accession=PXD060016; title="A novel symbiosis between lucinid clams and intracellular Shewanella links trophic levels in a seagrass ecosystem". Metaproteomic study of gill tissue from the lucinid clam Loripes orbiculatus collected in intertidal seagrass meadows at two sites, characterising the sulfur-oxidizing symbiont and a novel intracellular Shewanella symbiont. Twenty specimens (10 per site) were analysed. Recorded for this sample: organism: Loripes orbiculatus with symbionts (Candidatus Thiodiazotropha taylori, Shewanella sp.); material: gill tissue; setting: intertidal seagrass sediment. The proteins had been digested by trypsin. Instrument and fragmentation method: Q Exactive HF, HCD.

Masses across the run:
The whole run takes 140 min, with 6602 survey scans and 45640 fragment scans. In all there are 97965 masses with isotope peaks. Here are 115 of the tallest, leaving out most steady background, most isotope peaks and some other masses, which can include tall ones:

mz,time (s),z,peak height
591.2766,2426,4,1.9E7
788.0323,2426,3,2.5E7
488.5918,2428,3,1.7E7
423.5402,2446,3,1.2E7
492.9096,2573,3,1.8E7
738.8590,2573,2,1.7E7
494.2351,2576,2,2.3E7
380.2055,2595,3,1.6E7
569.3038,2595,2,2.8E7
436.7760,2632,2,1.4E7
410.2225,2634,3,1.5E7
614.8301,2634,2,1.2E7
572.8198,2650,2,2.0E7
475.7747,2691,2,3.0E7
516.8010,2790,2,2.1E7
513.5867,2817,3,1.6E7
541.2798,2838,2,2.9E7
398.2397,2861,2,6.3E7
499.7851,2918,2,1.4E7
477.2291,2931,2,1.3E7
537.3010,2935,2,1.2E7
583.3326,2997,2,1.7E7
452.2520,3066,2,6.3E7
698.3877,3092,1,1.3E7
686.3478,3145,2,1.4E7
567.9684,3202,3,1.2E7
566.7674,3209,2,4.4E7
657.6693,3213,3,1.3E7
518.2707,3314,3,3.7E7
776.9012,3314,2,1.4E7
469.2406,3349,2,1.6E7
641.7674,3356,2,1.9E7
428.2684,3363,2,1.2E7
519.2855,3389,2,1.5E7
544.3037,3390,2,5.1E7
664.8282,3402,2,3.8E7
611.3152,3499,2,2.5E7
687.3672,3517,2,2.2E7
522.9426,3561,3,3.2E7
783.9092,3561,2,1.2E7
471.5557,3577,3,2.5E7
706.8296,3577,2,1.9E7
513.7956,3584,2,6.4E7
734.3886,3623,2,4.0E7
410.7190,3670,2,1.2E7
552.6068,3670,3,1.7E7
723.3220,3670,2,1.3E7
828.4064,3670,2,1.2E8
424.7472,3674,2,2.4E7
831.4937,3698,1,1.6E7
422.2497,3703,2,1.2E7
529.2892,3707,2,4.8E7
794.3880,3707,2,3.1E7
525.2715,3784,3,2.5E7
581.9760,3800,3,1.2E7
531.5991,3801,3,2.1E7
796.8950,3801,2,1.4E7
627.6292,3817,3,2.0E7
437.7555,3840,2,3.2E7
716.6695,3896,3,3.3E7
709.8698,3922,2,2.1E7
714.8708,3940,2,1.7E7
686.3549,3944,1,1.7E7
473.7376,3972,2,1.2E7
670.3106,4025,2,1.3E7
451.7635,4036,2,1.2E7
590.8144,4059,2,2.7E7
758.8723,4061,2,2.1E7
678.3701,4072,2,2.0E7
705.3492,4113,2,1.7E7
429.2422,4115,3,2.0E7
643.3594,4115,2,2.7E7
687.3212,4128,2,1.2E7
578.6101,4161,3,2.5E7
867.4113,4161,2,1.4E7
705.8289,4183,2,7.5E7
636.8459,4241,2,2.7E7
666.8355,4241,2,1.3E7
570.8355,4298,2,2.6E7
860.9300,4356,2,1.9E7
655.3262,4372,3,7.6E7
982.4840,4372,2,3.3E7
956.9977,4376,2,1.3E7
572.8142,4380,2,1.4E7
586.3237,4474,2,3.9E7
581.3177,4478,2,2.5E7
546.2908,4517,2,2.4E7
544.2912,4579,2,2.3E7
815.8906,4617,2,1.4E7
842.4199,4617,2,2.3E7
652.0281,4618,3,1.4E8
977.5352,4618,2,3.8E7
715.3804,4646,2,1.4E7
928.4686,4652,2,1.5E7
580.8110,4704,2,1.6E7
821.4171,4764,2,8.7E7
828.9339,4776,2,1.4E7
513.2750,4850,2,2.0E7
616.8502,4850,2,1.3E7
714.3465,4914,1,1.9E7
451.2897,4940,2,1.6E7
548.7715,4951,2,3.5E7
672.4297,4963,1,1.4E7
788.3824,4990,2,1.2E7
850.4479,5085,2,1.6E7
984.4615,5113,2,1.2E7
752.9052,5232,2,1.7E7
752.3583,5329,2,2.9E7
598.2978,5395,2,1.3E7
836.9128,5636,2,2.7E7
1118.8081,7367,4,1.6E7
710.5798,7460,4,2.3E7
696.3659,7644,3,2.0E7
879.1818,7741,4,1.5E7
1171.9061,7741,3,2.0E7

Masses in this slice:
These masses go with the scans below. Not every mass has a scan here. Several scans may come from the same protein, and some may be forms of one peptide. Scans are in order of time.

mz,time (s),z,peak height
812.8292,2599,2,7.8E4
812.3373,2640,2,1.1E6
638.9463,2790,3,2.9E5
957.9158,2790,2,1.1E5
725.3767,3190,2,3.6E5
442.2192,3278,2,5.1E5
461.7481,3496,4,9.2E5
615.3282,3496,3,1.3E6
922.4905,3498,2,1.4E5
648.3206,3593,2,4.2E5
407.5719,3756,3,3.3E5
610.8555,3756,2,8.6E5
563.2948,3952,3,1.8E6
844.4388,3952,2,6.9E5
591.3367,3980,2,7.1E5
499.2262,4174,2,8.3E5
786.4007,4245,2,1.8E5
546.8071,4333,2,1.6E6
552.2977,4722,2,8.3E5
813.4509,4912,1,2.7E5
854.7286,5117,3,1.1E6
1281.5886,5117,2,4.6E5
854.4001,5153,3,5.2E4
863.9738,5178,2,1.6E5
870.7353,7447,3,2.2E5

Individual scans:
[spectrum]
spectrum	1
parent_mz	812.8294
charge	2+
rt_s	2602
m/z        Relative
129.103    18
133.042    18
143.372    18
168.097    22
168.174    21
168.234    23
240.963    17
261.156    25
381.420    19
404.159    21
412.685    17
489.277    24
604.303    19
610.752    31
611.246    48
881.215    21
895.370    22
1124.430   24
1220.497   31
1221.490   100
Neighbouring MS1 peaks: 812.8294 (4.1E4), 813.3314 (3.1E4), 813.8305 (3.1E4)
Rank 1: VSGC[+57.0215]PNDC[+57.0215]MN[+0.9840]SVQR
Match confidence: 90%
Protein: Dissimilatory-type sulfite reductase subunit alpha (dsrA, A0A9E4T8D3, Candidatus Thiodiazotropha)
Labelled peaks: y4 at 489.277; y5 at 604.303; y7 at 895.370; y9 at 1124.430; y10 at 1221.490; y10^2 at 611.246; b4 at 404.159; imm C(cam) at 133.042

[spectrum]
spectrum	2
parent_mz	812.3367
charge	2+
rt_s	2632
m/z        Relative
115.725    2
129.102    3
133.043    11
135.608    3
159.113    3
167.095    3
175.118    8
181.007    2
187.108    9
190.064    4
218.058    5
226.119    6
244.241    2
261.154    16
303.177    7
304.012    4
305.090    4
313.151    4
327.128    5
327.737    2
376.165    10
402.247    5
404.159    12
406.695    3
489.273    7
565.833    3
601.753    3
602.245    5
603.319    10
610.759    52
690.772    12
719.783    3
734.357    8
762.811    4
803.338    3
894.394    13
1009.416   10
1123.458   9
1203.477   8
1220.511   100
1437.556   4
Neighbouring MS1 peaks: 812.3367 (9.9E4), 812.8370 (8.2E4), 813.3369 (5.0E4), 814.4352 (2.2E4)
Compared with scan 1, this peptide measures about 0.99 Da lighter. Shared peaks include that scan's b4 and y4. Shifted by that mass, divided by the ion's charge: scan 1's y5 to 603.319, y7 to 894.394, y9 to 1123.458, y10 to 1220.511, y10^2 to 610.759.
Rank 1: VSGC[+57.0215]PNDC[+57.0215]MNSVQR
Match confidence: 99%
Protein: Dissimilatory-type sulfite reductase subunit alpha (dsrA, A0A9E4T8D3, Candidatus Thiodiazotropha)
Labelled peaks: y1 at 175.118; y2 at 303.177; y3 at 402.247; y4 at 489.273; y5 at 603.319; y6 at 734.357; y7 at 894.394; y8 at 1009.416; y9 at 1123.458; y10 at 1220.511; y10^2 at 610.759; y11^2 at 690.772; y12 at 1437.556; y13^2 at 762.811; b2 at 187.108; b4 at 404.159; y10-NH3 at 1203.477; y10-H2O^2 at 601.753; y10-NH3^2 at 602.245; b3-H2O at 226.119; a2 at 159.113; a4 at 376.165; precursor-H2O^2 at 803.338; internal GC[+57.0215]-CO at 190.064; internal GC[+57.0215] at 218.058; internal SGC[+57.0215] at 305.090; internal PND at 327.128; imm C(cam) at 133.043

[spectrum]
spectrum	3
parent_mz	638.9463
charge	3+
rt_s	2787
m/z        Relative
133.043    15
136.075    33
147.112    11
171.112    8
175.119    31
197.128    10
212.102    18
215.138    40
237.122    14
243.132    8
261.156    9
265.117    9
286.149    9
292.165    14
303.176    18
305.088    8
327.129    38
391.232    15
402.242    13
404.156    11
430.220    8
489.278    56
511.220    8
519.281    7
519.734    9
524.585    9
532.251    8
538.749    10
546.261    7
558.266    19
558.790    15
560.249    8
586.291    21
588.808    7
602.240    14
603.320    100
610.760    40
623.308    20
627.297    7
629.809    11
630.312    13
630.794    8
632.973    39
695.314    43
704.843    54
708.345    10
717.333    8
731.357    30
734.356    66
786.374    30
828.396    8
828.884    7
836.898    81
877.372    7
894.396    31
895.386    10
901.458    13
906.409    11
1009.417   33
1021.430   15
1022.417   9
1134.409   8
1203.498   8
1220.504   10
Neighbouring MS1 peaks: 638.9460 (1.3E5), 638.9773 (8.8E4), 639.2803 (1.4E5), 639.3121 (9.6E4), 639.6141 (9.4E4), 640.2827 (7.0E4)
Relative to scan 2, this peptide measures about 291.16 Da heavier. The peaks in common include scan 2's y3, y4, y5, y6, y7, y8, y10 and y10^2. Moved by the same mass: that scan's b4 to 695.314 (b6 here).
Rank 1: YKVSGC[+57.0215]PNDC[+57.0215]MNSVQR
Match confidence: 99%
Protein: Dissimilatory-type sulfite reductase subunit alpha (dsrA, A0A9E4T8D3, Candidatus Thiodiazotropha)
Labelled peaks: y1 at 175.119; y2 at 303.176; y3 at 402.242; y4 at 489.278; y5 at 603.320; y6 at 734.356; y7 at 894.396; y8 at 1009.417; y10 at 1220.504; y10^2 at 610.760; b2 at 292.165; b3 at 391.232; b6 at 695.314; b8 at 906.409; b9 at 1021.430; b9^2 at 511.220; y2-NH3 at 286.149; y5-NH3 at 586.291; y6-NH3 at 717.333; y7-NH3 at 877.372; y10-NH3 at 1203.498; y10-NH3^2 at 602.240; internal PN at 212.102; internal SGC[+57.0215] at 305.088; internal PND at 327.129; internal VSGC[+57.0215] at 404.156; imm C(cam) at 133.043; imm Y at 136.075

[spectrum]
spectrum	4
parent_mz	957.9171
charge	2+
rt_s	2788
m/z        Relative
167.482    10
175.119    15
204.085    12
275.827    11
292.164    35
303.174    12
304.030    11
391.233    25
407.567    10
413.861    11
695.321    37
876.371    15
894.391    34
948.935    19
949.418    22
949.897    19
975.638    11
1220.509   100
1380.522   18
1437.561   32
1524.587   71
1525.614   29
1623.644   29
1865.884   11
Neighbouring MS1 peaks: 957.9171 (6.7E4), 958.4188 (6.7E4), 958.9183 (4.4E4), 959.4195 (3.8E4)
The same neutral mass as scan 3, at another charge and at about the same time. Shared peaks include that scan's b2, b3, b6, y1, y2, y7 and y10.
Rank 1: YKVSGC[+57.0215]PNDC[+57.0215]MNSVQR
Match confidence: 99%
Protein: Dissimilatory-type sulfite reductase subunit alpha (dsrA, A0A9E4T8D3, Candidatus Thiodiazotropha)
Labelled peaks: y1 at 175.119; y2 at 303.174; y7 at 894.391; y10 at 1220.509; y11 at 1380.522; y12 at 1437.561; y13 at 1524.587; y14 at 1623.644; y15^2 at 876.371; b2 at 292.164; b3 at 391.233; b6 at 695.321; precursor-NH3^2 at 949.418

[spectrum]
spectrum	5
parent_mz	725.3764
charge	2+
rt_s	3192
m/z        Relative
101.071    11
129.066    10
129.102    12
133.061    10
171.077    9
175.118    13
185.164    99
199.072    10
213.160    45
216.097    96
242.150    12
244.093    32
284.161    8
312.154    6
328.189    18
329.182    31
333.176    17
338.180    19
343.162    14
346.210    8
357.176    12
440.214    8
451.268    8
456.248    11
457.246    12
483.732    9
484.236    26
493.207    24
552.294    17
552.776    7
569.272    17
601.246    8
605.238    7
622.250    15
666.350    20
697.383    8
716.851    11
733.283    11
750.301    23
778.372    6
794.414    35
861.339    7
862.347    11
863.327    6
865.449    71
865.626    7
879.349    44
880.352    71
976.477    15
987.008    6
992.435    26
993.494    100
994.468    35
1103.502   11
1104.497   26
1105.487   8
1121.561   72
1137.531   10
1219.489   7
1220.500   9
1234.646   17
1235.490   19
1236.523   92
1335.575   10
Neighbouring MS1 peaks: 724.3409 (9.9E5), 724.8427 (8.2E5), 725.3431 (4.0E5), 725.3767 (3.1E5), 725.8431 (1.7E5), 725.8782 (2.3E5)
Rank 1: TNIQQAQNTIYR
Match confidence: 99%
Protein: Efflux RND transporter periplasmic adaptor subunit (JAZ07_15745, A0A9E4N4Q0, Candidatus Thiodiazotropha)
Labelled peaks: y1 at 175.118; y2 at 338.180; y3 at 451.268; y5 at 666.350; y6 at 794.414; y7 at 865.449; y8 at 993.494; y9 at 1121.561; y10 at 1234.646; b2 at 216.097; b3 at 329.182; b4 at 457.246; y8-NH3 at 976.477; y9-NH3^2 at 552.776; b2-NH3 at 199.072; b3-NH3 at 312.154; b4-NH3 at 440.214; precursor-NH3^2 at 716.851; imm Q at 101.071

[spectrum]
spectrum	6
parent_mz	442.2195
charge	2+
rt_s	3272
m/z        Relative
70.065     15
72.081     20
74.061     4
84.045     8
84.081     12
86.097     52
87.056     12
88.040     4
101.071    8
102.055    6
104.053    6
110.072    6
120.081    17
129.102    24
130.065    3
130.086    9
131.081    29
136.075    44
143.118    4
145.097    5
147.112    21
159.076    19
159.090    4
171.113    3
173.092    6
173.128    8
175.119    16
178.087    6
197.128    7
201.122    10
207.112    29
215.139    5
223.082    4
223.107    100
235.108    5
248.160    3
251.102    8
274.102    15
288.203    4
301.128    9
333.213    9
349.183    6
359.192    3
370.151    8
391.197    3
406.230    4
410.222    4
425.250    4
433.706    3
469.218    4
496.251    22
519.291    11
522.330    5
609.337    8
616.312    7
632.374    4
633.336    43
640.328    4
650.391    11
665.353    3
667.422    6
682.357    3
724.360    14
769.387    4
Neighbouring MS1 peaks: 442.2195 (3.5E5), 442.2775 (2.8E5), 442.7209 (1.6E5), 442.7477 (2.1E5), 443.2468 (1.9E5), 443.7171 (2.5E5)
Rank 1: SADIFSSR isolated at M+1
Match confidence: 95%
Protein: Efflux RND transporter periplasmic adaptor subunit (JAZ07_15745, A0A9E4N4Q0, Candidatus Thiodiazotropha)
Labelled peaks: y1 at 175.119; y3 at 349.183; y4 at 496.251; y5 at 609.337; y6 at 724.360; b2 at 159.076; b3 at 274.102; a2 at 131.081; imm L/I at 86.097; imm D at 88.040; imm F at 120.081

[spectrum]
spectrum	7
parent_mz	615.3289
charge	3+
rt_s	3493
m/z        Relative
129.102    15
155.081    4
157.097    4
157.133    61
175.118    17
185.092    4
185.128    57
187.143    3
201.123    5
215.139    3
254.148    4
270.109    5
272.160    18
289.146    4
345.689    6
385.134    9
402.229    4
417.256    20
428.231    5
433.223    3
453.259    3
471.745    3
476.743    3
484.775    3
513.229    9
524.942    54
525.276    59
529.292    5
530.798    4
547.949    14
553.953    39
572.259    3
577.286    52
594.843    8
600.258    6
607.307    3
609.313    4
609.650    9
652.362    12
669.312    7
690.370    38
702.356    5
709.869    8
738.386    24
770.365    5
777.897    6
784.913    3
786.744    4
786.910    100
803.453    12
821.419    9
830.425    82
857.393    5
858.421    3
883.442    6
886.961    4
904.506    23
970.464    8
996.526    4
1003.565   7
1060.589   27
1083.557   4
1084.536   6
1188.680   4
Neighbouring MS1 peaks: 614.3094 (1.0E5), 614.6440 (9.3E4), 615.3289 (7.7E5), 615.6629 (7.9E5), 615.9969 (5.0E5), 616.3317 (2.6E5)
Rank 1: ALSPGDDKGVTLLC[+57.0215]GGKR
Match confidence: 99%
Protein: Dissimilatory-type sulfite reductase subunit alpha (dsrA, A0A9E4T8D3, Candidatus Thiodiazotropha)
Labelled peaks: y1 at 175.118; y4 at 417.256; y5 at 577.286; y5^2 at 289.146; y6 at 690.370; y6^2 at 345.689; y7 at 803.453; y7^2 at 402.229; y8 at 904.506; y9 at 1003.565; y10 at 1060.589; y10^2 at 530.798; y11 at 1188.680; y11^2 at 594.843; y12^2 at 652.362; y13^2 at 709.869; y14^2 at 738.386; y15^2 at 786.910; y15^3 at 524.942; y16^2 at 830.425; y16^3 at 553.953; y17^2 at 886.961; b2 at 185.128; b3 at 272.160; y15-H2O^2 at 777.897; y16-H2O^2 at 821.419; b3-H2O at 254.148; a2 at 157.133; precursor-NH3^3 at 609.650; internal GV-CO at 129.102; internal PG at 155.081; internal GV at 157.097; internal SP at 185.092; internal TL-CO at 187.143; internal LS at 201.123; internal TL at 215.139; internal PGD at 270.109; internal PGDD at 385.134; internal PGDDK at 513.229; y15^3 isotope at 525.276

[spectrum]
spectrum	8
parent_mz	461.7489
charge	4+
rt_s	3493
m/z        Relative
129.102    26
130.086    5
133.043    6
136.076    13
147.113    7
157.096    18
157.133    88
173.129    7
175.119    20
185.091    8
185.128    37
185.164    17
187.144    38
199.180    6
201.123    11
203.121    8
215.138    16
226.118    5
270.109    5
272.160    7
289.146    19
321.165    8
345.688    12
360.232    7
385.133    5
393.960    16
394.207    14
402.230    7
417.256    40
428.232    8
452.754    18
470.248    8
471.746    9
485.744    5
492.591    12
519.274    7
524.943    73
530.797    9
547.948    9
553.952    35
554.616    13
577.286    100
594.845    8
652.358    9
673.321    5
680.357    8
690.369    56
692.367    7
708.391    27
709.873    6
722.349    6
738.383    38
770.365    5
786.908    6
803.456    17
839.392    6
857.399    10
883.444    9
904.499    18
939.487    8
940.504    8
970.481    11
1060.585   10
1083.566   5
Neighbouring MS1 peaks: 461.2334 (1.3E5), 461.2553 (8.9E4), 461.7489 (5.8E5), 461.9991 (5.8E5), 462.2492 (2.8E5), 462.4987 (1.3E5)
The same neutral mass as scan 7, at another charge and at about the same time. The peaks in common include scan 7's y10^2, y11^2, y12^2, y13^2, y14^2, y15^2, y15^3 and y16^3.
Rank 1: ALSPGDDKGVTLLC[+57.0215]GGKR
Match confidence: 99%
Protein: Dissimilatory-type sulfite reductase subunit alpha (dsrA, A0A9E4T8D3, Candidatus Thiodiazotropha)
Labelled peaks: y1 at 175.119; y3 at 360.232; y4 at 417.256; y5 at 577.286; y5^2 at 289.146; y6 at 690.369; y6^2 at 345.688; y7 at 803.456; y7^2 at 402.230; y8 at 904.499; y8^2 at 452.754; y10 at 1060.585; y10^2 at 530.797; y11^2 at 594.845; y12^2 at 652.358; y13^2 at 709.873; y14^2 at 738.383; y14^3 at 492.591; y15^2 at 786.908; y15^3 at 524.943; y15^4 at 393.960; y16^3 at 553.952; b2 at 185.128; b3 at 272.160; a2 at 157.133; internal GV-CO at 129.102; internal GV at 157.096; internal LS-CO at 173.129; internal SP at 185.091; internal TL-CO at 187.144; internal LS at 201.123; internal TL at 215.138; internal PGD at 270.109; internal PGDD at 385.133; imm C(cam) at 133.043; y15^4 isotope at 394.207

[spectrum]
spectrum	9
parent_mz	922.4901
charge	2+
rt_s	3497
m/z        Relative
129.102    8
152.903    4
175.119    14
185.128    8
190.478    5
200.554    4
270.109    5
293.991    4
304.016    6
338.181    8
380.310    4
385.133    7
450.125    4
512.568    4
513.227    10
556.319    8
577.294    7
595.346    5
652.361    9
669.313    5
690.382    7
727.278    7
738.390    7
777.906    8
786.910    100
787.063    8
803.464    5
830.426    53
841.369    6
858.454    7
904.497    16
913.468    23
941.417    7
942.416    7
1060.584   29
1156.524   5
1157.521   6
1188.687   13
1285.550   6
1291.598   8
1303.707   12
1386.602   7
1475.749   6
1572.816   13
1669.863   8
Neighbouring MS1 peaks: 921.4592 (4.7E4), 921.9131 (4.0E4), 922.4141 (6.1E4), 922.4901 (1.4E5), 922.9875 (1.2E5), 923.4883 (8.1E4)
The same neutral mass as scan 7, at another charge and at about the same time. Recurring here: that scan's y7, y8, y10, y11, y12^2, y14^2, y15^2 and y16^2.
Rank 1: ALSPGDDKGVTLLC[+57.0215]GGKR
Match confidence: 99%
Protein: Dissimilatory-type sulfite reductase subunit alpha (dsrA, A0A9E4T8D3, Candidatus Thiodiazotropha)
Labelled peaks: y1 at 175.119; y5 at 577.294; y6 at 690.382; y7 at 803.464; y8 at 904.497; y10 at 1060.584; y11 at 1188.687; y12 at 1303.707; y12^2 at 652.361; y14 at 1475.749; y14^2 at 738.390; y15 at 1572.816; y15^2 at 786.910; y16^2 at 830.426; b2 at 185.128; b17 at 1669.863; y15-H2O^2 at 777.906; precursor-H2O^2 at 913.468; internal PGD at 270.109; internal PGDD at 385.133; internal PGDDK at 513.227

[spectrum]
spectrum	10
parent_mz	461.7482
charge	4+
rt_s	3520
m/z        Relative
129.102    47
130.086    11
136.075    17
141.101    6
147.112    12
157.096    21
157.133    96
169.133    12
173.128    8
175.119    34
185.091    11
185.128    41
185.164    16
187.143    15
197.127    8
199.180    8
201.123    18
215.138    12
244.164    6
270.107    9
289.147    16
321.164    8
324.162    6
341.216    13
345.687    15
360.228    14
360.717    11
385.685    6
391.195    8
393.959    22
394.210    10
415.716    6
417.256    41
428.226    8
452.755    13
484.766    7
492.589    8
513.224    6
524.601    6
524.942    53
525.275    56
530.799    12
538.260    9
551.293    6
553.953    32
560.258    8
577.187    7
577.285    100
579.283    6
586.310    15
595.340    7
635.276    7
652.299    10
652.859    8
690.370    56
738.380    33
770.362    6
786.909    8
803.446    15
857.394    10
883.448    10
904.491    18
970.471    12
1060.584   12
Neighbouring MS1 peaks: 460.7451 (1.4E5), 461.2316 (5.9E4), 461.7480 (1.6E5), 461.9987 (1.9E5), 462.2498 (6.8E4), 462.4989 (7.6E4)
Same neutral mass as scan 7, in a different charge state and at about the same time. Shared peaks include that scan's y6^2, y7, y10, y10^2, y14^2, y15^2, y15^3 and y16^3.
Rank 1: ALSPGDDKGVTLLC[+57.0215]GGKR
Match confidence: 99%
Protein: Dissimilatory-type sulfite reductase subunit alpha (dsrA, A0A9E4T8D3, Candidatus Thiodiazotropha)
Labelled peaks: y1 at 175.119; y4 at 417.256; y5 at 577.285; y5^2 at 289.147; y6 at 690.370; y6^2 at 345.687; y7 at 803.446; y8^2 at 452.755; y10 at 1060.584; y10^2 at 530.799; y14^2 at 738.380; y14^3 at 492.589; y15^2 at 786.909; y15^3 at 524.942; y15^4 at 393.959; y16^3 at 553.953; y16^4 at 415.716; b2 at 185.128; y5-NH3 at 560.258; a2 at 157.133; a3 at 244.164; internal GV-CO at 129.102; internal GV at 157.096; internal LS-CO at 173.128; internal SP at 185.091; internal TL-CO at 187.143; internal TL-H2O at 197.127; internal LS at 201.123; internal TL at 215.138; internal PGD at 270.107; y15^4 isotope at 394.210; y15^3 isotope at 525.275

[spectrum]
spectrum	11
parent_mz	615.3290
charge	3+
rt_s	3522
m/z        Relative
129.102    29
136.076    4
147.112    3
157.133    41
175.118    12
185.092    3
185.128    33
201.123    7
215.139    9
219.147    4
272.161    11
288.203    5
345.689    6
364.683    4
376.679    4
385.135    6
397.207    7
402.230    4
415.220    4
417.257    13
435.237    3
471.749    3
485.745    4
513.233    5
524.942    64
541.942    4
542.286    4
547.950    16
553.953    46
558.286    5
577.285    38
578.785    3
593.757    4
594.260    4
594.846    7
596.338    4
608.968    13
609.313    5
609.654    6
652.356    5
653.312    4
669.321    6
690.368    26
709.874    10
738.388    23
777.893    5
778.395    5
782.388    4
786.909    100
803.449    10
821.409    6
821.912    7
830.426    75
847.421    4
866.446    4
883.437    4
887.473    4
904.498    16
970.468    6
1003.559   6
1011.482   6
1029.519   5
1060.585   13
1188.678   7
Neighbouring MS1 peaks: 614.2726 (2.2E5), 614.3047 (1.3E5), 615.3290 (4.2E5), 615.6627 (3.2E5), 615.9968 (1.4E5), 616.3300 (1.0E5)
The same precursor as scan 7 and at about the same time. The peaks in common include that scan's y11^2, y12^2, y13^2, y14^2, y15^2, y15^3, y16^2 and y16^3.
Rank 1: ALSPGDDKGVTLLC[+57.0215]GGKR
Match confidence: 99%
Protein: Dissimilatory-type sulfite reductase subunit alpha (dsrA, A0A9E4T8D3, Candidatus Thiodiazotropha)
Labelled peaks: y1 at 175.118; y4 at 417.257; y5 at 577.285; y6 at 690.368; y6^2 at 345.689; y7 at 803.449; y7^2 at 402.230; y8 at 904.498; y9 at 1003.559; y10 at 1060.585; y11 at 1188.678; y11^2 at 594.846; y12^2 at 652.356; y13^2 at 709.874; y14^2 at 738.388; y15^2 at 786.909; y15^3 at 524.942; y16^2 at 830.426; y16^3 at 553.953; b2 at 185.128; b3 at 272.161; y8-NH3 at 887.473; y15-H2O^2 at 777.893; y15-NH3^2 at 778.395; y16-H2O^2 at 821.409; y16-NH3^2 at 821.912; a2 at 157.133; precursor-H2O^3 at 609.313; precursor-NH3^3 at 609.654; internal SP at 185.092; internal LS at 201.123; internal TL at 215.139; internal PGDD at 385.135

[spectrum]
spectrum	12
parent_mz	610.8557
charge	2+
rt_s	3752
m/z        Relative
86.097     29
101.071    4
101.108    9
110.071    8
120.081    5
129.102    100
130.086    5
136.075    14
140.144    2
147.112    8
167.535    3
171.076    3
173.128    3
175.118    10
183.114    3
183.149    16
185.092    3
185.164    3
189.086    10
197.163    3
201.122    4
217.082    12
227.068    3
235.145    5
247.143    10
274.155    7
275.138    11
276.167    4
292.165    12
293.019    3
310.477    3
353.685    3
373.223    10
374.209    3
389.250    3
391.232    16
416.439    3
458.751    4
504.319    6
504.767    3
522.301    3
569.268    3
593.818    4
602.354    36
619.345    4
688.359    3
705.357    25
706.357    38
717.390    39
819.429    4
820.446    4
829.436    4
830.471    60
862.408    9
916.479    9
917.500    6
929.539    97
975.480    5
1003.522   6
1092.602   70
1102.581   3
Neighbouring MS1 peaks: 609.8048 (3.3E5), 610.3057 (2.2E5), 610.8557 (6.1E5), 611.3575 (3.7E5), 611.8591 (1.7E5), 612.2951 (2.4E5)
Rank 1: KYVIDNVITR
Match confidence: 99%
Protein: Dissimilatory-type sulfite reductase subunit alpha (dsrA, A0A9E4T8D3, Candidatus Thiodiazotropha)
Labelled peaks: y1 at 175.118; y2 at 276.167; y3 at 389.250; y5 at 602.354; y6 at 717.390; y7 at 830.471; y8 at 929.539; y9 at 1092.602; b2 at 292.165; b3 at 391.232; b4 at 504.319; b5 at 619.345; b2-H2O at 274.155; b2-NH3 at 275.138; b3-H2O at 373.223; b3-NH3 at 374.209; a1 at 101.108; imm L/I at 86.097; imm Y at 136.075

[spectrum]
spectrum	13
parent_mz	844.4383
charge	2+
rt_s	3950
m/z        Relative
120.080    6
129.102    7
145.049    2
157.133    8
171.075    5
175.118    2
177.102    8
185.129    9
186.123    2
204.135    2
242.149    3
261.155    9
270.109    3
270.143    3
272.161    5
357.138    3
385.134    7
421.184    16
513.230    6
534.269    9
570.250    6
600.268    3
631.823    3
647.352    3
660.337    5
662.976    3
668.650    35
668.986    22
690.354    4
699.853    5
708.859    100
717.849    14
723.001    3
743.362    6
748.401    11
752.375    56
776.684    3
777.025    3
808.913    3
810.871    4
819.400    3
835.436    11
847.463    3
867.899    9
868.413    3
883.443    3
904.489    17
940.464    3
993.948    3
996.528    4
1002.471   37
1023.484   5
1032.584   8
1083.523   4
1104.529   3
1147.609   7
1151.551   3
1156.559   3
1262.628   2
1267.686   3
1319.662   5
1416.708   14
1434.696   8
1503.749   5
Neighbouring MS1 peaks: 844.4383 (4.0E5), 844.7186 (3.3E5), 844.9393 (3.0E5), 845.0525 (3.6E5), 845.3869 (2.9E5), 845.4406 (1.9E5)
Relative to scan 10, the neutral mass is about 156.10 Da lighter. Recurring here: scan 10's b2. Moved by the same mass: that scan's y4 to 261.155 (y3 here), y5 to 421.184 (y4 here), y6 to 534.269 (y5 here), y7 to 647.352 (y6 here), y10 to 904.489 (y9 here).
Rank 1: ALSPGDDKGVTLLC[+57.0215]GGK
Match confidence: 99%
Protein: Dissimilatory-type sulfite reductase subunit alpha (dsrA, A0A9E4T8D3, Candidatus Thiodiazotropha)
Labelled peaks: y2 at 204.135; y3 at 261.155; y4 at 421.184; y5 at 534.269; y6 at 647.352; y7 at 748.401; y8 at 847.463; y9 at 904.489; y10 at 1032.584; y11 at 1147.609; y12 at 1262.628; y12^2 at 631.823; y13 at 1319.662; y13^2 at 660.337; y14 at 1416.708; y14^2 at 708.859; y15 at 1503.749; y15^2 at 752.375; y16^2 at 808.913; b2 at 185.129; b3 at 272.161; b10 at 940.464; b13 at 1267.686; y1-H2O at 129.102; y2-H2O at 186.123; y14-H2O^2 at 699.853; y15-H2O^2 at 743.362; a2 at 157.133; precursor-H2O^2 at 835.436; internal PGD at 270.109; internal SPGD at 357.138; internal PGDD at 385.134; internal PGDDK at 513.230; internal PGDDKG at 570.250

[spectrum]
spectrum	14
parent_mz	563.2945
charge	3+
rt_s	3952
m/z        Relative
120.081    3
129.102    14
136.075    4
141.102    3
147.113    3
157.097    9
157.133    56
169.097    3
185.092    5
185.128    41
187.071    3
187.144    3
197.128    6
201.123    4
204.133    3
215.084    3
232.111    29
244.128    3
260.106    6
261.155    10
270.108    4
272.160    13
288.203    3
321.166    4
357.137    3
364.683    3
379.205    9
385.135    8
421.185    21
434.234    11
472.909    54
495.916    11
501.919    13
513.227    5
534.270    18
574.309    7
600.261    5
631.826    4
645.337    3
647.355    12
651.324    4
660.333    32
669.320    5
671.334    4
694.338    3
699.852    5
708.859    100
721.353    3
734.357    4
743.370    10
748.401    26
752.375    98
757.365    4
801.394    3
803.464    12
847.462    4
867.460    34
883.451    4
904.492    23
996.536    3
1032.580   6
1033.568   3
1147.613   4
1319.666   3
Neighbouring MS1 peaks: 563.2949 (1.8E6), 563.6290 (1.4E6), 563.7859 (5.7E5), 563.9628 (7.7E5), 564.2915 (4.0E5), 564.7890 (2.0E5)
Same neutral mass as scan 13, in a different charge state and at about the same time. Shared peaks include that scan's y9, y10, y11, y12^2, y13, y13^2, y14^2 and y15^2.
Rank 1: ALSPGDDKGVTLLC[+57.0215]GGK
Match confidence: 99%
Protein: Dissimilatory-type sulfite reductase subunit alpha (dsrA, A0A9E4T8D3, Candidatus Thiodiazotropha)
Labelled peaks: y1 at 147.113; y2 at 204.133; y3 at 261.155; y4 at 421.185; y5 at 534.270; y6 at 647.355; y7 at 748.401; y8 at 847.462; y9 at 904.492; y10 at 1032.580; y11 at 1147.613; y11^2 at 574.309; y12^2 at 631.826; y13 at 1319.666; y13^2 at 660.333; y14^2 at 708.859; y14^3 at 472.909; y15^2 at 752.375; y15^3 at 501.919; b2 at 185.128; b3 at 272.160; y1-H2O at 129.102; y3-NH3 at 244.128; y13-H2O^2 at 651.324; y14-H2O^2 at 699.852; y15-H2O^2 at 743.370; b15-NH3^2 at 734.357; a2 at 157.133; internal GV at 157.097; internal SP at 185.092; internal LS at 201.123; internal PGD at 270.108; internal SPGD at 357.137; internal PGDD at 385.135; internal PGDDK at 513.227

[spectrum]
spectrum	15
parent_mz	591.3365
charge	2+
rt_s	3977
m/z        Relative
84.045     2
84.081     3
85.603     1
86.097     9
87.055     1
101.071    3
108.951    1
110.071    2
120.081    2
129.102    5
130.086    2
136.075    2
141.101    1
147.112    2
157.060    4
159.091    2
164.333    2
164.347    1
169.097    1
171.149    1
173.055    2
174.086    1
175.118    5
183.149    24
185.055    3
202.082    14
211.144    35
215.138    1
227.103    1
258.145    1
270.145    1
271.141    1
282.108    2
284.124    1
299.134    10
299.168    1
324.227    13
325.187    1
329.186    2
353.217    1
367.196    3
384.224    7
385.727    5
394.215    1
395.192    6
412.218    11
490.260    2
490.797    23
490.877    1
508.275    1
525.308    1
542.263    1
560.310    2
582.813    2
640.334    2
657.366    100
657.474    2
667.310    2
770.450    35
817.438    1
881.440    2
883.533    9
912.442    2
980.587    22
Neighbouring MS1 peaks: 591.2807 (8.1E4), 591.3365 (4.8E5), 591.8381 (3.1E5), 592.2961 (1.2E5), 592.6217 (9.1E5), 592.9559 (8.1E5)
Rank 1: SNPIIPNSAIR
Match confidence: 99%
Protein: Efflux RND transporter periplasmic adaptor subunit (JAZ07_15745, A0A9E4N4Q0, Candidatus Thiodiazotropha)
Labelled peaks: y1 at 175.118; y5 at 560.310; y6 at 657.366; y6^2 at 329.186; y7 at 770.450; y7^2 at 385.727; y8 at 883.533; y9 at 980.587; y9^2 at 490.797; b2 at 202.082; b3 at 299.134; b4 at 412.218; y6-NH3 at 640.334; b2-NH3 at 185.055; b3-NH3 at 282.108; b4-NH3 at 395.192; b5-NH3 at 508.275; a2 at 174.086; a3 at 271.141; a4 at 384.224; internal PI-CO at 183.149; internal PI at 211.144; internal PII at 324.227; internal NPI at 325.187; imm L/I at 86.097; imm N at 87.055

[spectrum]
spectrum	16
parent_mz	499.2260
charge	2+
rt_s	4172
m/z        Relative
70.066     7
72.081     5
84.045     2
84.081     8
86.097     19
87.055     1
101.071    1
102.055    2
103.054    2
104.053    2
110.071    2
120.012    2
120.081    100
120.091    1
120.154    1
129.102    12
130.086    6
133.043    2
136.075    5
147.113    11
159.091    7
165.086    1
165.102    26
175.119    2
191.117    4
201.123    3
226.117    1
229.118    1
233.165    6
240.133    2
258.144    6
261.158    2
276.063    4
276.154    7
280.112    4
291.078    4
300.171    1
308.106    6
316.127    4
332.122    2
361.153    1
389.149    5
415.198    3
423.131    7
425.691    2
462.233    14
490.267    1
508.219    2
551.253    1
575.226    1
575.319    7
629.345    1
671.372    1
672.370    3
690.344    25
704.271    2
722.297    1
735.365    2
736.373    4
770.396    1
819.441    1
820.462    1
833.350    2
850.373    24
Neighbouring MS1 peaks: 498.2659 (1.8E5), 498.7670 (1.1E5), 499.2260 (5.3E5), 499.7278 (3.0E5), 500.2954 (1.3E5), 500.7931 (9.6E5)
Rank 1: FC[+57.0215]DIWEK
Match confidence: 99%
Protein: Dissimilatory-type sulfite reductase subunit alpha (dsrA, A0A9E4T8D3, Candidatus Thiodiazotropha)
Labelled peaks: y1 at 147.113; y2 at 276.154; y3 at 462.233; y4 at 575.319; y5 at 690.344; y6 at 850.373; y6^2 at 425.691; b2 at 308.106; b3 at 423.131; b5 at 722.297; y1-H2O at 129.102; y1-NH3 at 130.086; y2-H2O at 258.144; y6-NH3 at 833.350; a2 at 280.112; internal DI-CO at 201.123; internal DI at 229.118; internal C[+57.0215]D at 276.063; internal IW at 300.171; internal WE at 316.127; internal C[+57.0215]DI at 389.149; internal DIW at 415.198; internal C[+57.0215]DIW at 575.226; imm E-H2O at 84.045; imm K-NH3 at 84.081; imm L/I at 86.097; imm E at 102.055; imm F at 120.081; imm C(cam) at 133.043; imm W at 159.091

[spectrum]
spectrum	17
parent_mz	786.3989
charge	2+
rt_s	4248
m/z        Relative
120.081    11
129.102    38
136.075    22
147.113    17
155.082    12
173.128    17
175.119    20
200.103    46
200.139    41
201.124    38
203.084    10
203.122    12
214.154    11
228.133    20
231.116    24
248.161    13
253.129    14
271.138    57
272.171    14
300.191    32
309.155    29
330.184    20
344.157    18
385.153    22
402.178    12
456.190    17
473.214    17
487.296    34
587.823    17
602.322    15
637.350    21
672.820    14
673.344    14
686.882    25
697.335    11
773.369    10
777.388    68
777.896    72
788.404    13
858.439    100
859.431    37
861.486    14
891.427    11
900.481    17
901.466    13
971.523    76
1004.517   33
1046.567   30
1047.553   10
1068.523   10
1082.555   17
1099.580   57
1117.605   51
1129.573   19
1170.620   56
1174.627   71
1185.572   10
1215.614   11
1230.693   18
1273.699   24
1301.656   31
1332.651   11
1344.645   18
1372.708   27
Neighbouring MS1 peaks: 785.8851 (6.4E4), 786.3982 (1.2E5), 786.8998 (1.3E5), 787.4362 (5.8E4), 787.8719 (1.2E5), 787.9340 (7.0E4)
Rank 1: QAAMAQLANADAQLR
Match confidence: 99%
Protein: Efflux RND transporter periplasmic adaptor subunit (JAZ07_15745, A0A9E4N4Q0, Candidatus Thiodiazotropha)
Labelled peaks: y1 at 175.119; y4 at 487.296; y5 at 602.322; y8 at 858.439; y9 at 971.523; y10 at 1099.580; y11 at 1170.620; y12 at 1301.656; b2 at 200.103; b3 at 271.138; b4 at 402.178; b5 at 473.214; y10-NH3 at 1082.555; b3-H2O at 253.129; b4-NH3 at 385.153; b5-NH3 at 456.190; b7-NH3 at 697.335; precursor-H2O^2 at 777.388; internal AM at 203.084; precursor-H2O^2 isotope at 777.896

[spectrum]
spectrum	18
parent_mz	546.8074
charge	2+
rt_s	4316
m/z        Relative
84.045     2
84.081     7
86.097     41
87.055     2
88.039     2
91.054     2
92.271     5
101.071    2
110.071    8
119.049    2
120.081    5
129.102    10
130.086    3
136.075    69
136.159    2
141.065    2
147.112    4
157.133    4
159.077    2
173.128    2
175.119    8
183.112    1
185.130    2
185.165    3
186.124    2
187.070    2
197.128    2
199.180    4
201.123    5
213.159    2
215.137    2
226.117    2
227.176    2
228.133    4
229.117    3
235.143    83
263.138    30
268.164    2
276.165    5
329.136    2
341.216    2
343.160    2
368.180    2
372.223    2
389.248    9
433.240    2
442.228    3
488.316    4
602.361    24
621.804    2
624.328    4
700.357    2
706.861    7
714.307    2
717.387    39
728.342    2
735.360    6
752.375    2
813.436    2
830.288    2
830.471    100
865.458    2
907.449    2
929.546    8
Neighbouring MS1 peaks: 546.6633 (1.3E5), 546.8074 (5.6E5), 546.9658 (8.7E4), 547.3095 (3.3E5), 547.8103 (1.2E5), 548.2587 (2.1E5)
Relative to scan 12, the neutral mass is about 128.10 Da lighter. The peaks in common include scan 12's y1, y2, y3, y5, y6, y7 and y8. Moved by the same mass: that scan's b3 to 263.138 (b2 here).
Rank 1: YVIDNVITR
Match confidence: 99%
Protein: Dissimilatory-type sulfite reductase subunit alpha (dsrA, A0A9E4T8D3, Candidatus Thiodiazotropha)
Labelled peaks: y1 at 175.119; y2 at 276.165; y3 at 389.248; y4 at 488.316; y5 at 602.361; y6 at 717.387; y7 at 830.471; y8 at 929.546; b2 at 263.138; y3-NH3 at 372.223; y6-NH3 at 700.357; y7-NH3 at 813.436; a2 at 235.143; internal VI-CO at 185.165; internal IT-H2O at 197.128; internal ID-CO at 201.123; internal VI at 213.159; internal IT at 215.137; internal ID at 229.117; internal IDN at 343.160; internal VIDN at 442.228; imm L/I at 86.097; imm N at 87.055; imm D at 88.039; imm Y at 136.075

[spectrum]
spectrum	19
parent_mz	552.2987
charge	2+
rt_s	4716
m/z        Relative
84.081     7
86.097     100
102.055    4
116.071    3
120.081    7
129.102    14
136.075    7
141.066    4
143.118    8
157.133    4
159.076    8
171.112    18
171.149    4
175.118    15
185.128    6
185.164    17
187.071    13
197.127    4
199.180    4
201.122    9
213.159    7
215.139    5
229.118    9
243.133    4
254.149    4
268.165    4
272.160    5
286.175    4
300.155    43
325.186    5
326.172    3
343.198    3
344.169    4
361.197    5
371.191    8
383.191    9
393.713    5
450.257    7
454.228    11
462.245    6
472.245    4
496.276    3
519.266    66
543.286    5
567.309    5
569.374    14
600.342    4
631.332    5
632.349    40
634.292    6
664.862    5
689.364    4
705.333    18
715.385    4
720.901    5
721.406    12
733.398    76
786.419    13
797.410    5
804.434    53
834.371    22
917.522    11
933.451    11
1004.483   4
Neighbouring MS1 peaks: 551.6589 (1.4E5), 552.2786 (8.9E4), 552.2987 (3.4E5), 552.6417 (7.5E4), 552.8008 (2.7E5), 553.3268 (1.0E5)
Rank 1: ADLATIGTWR
Match confidence: 99%
Protein: Dissimilatory-type sulfite reductase subunit alpha (dsrA, A0A9E4T8D3, Candidatus Thiodiazotropha)
Labelled peaks: y1 at 175.118; y2 at 361.197; y3 at 462.245; y4 at 519.266; y5 at 632.349; y6 at 733.398; y7 at 804.434; y8 at 917.522; b2 at 187.071; b3 at 300.155; b4 at 371.191; y2-NH3 at 344.169; y6-H2O at 715.385; y7-H2O at 786.419; y7-H2O^2 at 393.713; y8-H2O^2 at 450.257; b5-H2O at 454.228; b6-H2O at 567.309; a2 at 159.076; a3 at 272.160; a4 at 343.198; precursor-H2O^2 at 543.286; internal IG-CO at 143.118; internal LA-CO at 157.133; internal IG at 171.112; internal LA at 185.128; internal TI-H2O at 197.127; internal DL-CO at 201.122; internal TI at 215.139; internal DL at 229.118; internal LAT-H2O at 268.165; internal LAT at 286.175; imm L/I at 86.097

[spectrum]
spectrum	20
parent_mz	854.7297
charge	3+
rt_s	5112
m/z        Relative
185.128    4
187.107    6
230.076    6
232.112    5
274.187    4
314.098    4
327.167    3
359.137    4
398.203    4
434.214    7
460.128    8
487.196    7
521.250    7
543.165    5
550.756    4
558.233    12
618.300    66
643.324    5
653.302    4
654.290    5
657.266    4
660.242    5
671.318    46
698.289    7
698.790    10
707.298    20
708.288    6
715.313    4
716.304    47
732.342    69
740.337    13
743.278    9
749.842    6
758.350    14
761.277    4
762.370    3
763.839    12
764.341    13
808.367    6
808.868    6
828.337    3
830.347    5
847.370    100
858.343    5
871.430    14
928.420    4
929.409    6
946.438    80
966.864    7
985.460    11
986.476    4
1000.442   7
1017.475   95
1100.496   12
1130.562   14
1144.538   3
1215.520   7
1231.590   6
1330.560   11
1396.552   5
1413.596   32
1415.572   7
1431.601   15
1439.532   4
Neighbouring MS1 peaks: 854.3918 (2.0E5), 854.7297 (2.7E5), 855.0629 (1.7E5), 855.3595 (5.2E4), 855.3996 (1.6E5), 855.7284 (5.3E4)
Rank 1: C[+57.0215]PTQALSLNDDDTLAVDNPSC[+57.0215]VR isolated at M+1
Match confidence: 90%
Other candidates: PC[+57.0215]TQALSLNDDDTLAVDNPSC[+57.0215]VR isolated at M+1 (prob. 5%)
Protein: Dissimilatory-type sulfite reductase subunit alpha (dsrA, A0A9E4T8D3, Candidatus Thiodiazotropha)
Labelled peaks, assuming the first: y2 at 274.187; y3 at 434.214; y4 at 521.250; y5 at 618.300; y6 at 732.342; y7 at 847.370; y8 at 946.438; y9 at 1017.475; y10 at 1130.562; b3 at 359.137; b4 at 487.196; b5 at 558.233; b6 at 671.318; b7 at 758.350; b8 at 871.430; b10 at 1100.496; b11 at 1215.520; b12 at 1330.560; b13 at 1431.601; y6-NH3 at 715.313; y7-NH3 at 830.347; y8-H2O at 928.420; y8-NH3 at 929.409; y9-NH3 at 1000.442; b6-H2O at 653.302; b6-NH3 at 654.290; b7-H2O at 740.337; b13-H2O at 1413.596; a6 at 643.324; internal AL at 185.128; internal ND at 230.076; internal PTQ at 327.167; internal PTQA at 398.203; internal NDDD at 460.128

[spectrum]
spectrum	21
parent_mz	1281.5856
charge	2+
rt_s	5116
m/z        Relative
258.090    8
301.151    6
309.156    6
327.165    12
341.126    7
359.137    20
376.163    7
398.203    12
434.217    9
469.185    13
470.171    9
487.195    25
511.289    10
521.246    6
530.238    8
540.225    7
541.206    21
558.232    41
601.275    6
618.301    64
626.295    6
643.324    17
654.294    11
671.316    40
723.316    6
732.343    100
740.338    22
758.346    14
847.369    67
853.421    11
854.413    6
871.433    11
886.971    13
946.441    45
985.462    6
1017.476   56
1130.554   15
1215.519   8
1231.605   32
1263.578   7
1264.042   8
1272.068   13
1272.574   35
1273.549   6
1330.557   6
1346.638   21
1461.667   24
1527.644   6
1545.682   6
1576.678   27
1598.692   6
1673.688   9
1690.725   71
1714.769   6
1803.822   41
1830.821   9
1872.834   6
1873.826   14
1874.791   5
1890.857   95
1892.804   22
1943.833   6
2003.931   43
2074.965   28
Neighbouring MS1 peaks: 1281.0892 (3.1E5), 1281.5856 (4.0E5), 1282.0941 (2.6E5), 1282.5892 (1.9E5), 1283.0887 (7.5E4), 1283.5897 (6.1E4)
Rank 1: C[+57.0215]PTQALSLNDDDTLAVDNPSC[+57.0215]VR isolated at M+1
Match confidence: 99%
Protein: Dissimilatory-type sulfite reductase subunit alpha (dsrA, A0A9E4T8D3, Candidatus Thiodiazotropha)
Labelled peaks: y3 at 434.217; y4 at 521.246; y5 at 618.301; y6 at 732.343; y7 at 847.369; y8 at 946.441; y9 at 1017.476; y10 at 1130.554; y11 at 1231.605; y12 at 1346.638; y13 at 1461.667; y14 at 1576.678; y15 at 1690.725; y16 at 1803.822; y17 at 1890.857; y18 at 2003.931; y19 at 2074.965; b2 at 258.090; b3 at 359.137; b4 at 487.195; b5 at 558.232; b6 at 671.316; b7 at 758.346; b8 at 871.433; b9 at 985.462; b11 at 1215.519; b12 at 1330.557; b16 at 1714.769; b18 at 1943.833; y5-NH3 at 601.275; y15-NH3 at 1673.688; y17-H2O at 1872.834; y17-NH3 at 1873.826; b3-H2O at 341.126; b4-H2O at 469.185; b4-NH3 at 470.171; b5-H2O at 540.225; b5-NH3 at 541.206; b6-NH3 at 654.294; b7-H2O at 740.338; b8-H2O at 853.421; b8-NH3 at 854.413; b14-NH3 at 1527.644; b15-NH3 at 1598.692; a5 at 530.238; a6 at 643.324; precursor-H2O^2 at 1272.068; precursor-NH3^2 at 1272.574; internal TQA at 301.151; internal PTQ-H2O at 309.156; internal PTQ at 327.165; internal PTQA at 398.203; internal PTQAL at 511.289

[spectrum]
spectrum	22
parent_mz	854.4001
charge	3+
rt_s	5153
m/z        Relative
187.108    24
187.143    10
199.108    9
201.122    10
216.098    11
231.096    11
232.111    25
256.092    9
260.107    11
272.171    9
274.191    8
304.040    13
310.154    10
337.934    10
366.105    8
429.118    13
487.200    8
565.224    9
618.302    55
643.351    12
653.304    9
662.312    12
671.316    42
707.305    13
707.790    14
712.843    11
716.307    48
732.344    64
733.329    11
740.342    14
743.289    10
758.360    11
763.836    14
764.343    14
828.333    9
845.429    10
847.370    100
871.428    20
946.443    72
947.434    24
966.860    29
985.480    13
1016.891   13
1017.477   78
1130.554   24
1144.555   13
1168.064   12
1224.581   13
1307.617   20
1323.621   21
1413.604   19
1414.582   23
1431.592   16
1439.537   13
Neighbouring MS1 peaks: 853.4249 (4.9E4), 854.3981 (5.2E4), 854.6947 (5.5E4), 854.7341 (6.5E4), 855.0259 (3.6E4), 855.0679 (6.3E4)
Rank 1: C[+57.0215]PTQALSLNDDDTLAVDNPSC[+57.0215]VR
Match confidence: 90%
Protein: Dissimilatory-type sulfite reductase subunit alpha (dsrA, A0A9E4T8D3, Candidatus Thiodiazotropha)
Labelled peaks: y2 at 274.191; y5 at 618.302; y6 at 732.344; y7 at 847.370; y8 at 946.443; y9 at 1017.477; y10 at 1130.554; b4 at 487.200; b6 at 671.316; b7 at 758.360; b8 at 871.428; b9 at 985.480; b13 at 1431.592; b6-H2O at 653.304; b7-H2O at 740.342; b13-H2O at 1413.604; b13-NH3 at 1414.582; internal PT at 199.108; internal LS at 201.122; internal C[+57.0215]V-CO at 232.111; internal C[+57.0215]V at 260.107

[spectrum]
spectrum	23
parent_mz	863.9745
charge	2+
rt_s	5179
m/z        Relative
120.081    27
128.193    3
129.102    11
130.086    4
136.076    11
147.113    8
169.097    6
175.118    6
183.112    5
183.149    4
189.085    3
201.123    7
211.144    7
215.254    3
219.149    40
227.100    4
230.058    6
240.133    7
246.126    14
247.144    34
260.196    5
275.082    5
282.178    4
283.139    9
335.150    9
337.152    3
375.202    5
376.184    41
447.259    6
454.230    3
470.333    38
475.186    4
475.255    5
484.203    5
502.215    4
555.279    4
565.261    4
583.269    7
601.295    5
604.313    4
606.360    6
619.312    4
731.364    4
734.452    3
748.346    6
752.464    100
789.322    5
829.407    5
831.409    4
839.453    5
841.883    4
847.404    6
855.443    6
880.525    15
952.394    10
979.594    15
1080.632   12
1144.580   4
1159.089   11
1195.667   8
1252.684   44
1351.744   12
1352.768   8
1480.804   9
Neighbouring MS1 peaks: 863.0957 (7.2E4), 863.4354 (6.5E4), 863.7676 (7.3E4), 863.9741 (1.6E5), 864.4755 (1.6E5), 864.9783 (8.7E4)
Rank 1: FVEVGDTVQPGQPLLK
Match confidence: 99%
Protein: Efflux RND transporter periplasmic adaptor subunit (JAZ07_15745, A0A9E4N4Q0, Candidatus Thiodiazotropha)
Labelled peaks: y1 at 147.113; y2 at 260.196; y4 at 470.333; y7 at 752.464; y8 at 880.525; y9 at 979.594; y10 at 1080.632; y11 at 1195.667; y12 at 1252.684; y13 at 1351.744; y14 at 1480.804; b2 at 247.144; b3 at 376.184; b4 at 475.255; b7 at 748.346; b8 at 847.404; y1-H2O at 129.102; y1-NH3 at 130.086; b8-H2O at 829.407; a2 at 219.149; a4 at 447.259; internal TV-H2O at 183.112; internal PL-CO at 183.149; internal TV at 201.123; internal PL at 211.144; internal QPG at 283.139; internal PGQPLL at 606.360; imm F at 120.081

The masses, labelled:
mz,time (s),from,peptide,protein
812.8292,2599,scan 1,VSGC[+57.0215]PNDC[+57.0215]MN[+0.9840]SVQR,dsrA
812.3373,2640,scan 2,VSGC[+57.0215]PNDC[+57.0215]MNSVQR,dsrA
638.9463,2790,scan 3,YKVSGC[+57.0215]PNDC[+57.0215]MNSVQR,dsrA
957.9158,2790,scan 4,YKVSGC[+57.0215]PNDC[+57.0215]MNSVQR,dsrA
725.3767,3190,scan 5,TNIQQAQNTIYR,Efflux RND transporter periplasmic adaptor subunit (A0A9E4N4Q0)
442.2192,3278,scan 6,SADIFSSR isolated at M+1,Efflux RND transporter periplasmic adaptor subunit (A0A9E4N4Q0)
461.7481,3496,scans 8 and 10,ALSPGDDKGVTLLC[+57.0215]GGKR,dsrA
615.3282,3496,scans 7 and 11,ALSPGDDKGVTLLC[+57.0215]GGKR,dsrA
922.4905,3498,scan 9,ALSPGDDKGVTLLC[+57.0215]GGKR,dsrA
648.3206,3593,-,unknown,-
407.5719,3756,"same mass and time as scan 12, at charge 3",KYVIDNVITR,dsrA
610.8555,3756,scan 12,KYVIDNVITR,dsrA
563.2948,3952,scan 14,ALSPGDDKGVTLLC[+57.0215]GGK,dsrA
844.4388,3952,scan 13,ALSPGDDKGVTLLC[+57.0215]GGK,dsrA
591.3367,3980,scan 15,SNPIIPNSAIR,Efflux RND transporter periplasmic adaptor subunit (A0A9E4N4Q0)
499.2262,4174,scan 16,FC[+57.0215]DIWEK,dsrA
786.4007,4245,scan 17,QAAMAQLANADAQLR,Efflux RND transporter periplasmic adaptor subunit (A0A9E4N4Q0)
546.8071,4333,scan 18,YVIDNVITR,dsrA
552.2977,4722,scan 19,ADLATIGTWR,dsrA
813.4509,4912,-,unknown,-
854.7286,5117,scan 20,C[+57.0215]PTQALSLNDDDTLAVDNPSC[+57.0215]VR isolated at M+1,dsrA
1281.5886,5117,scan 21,C[+57.0215]PTQALSLNDDDTLAVDNPSC[+57.0215]VR isolated at M+1,dsrA
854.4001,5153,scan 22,C[+57.0215]PTQALSLNDDDTLAVDNPSC[+57.0215]VR,dsrA
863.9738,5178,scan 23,FVEVGDTVQPGQPLLK,Efflux RND transporter periplasmic adaptor subunit (A0A9E4N4Q0)
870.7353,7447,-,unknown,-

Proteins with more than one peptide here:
- Scans 1, 2, 3, 4, 7, 8, 9, 10, 11, 12, 13, 14, 16, 18, 19, 20, 21 and 22: 9 peptides of Dissimilatory-type sulfite reductase subunit alpha (dsrA, A0A9E4T8D3, Candidatus Thiodiazotropha). These scans cover residues 36-42, 133-158, 178-210 and 221-238 of its 338 residues.
- Scans 5, 6, 15, 17 and 23: 5 peptides of Efflux RND transporter periplasmic adaptor subunit (JAZ07_15745, A0A9E4N4Q0, Candidatus Thiodiazotropha). These scans cover residues 70-84, 134-153, 182-197 and 283-293 of its 356 residues.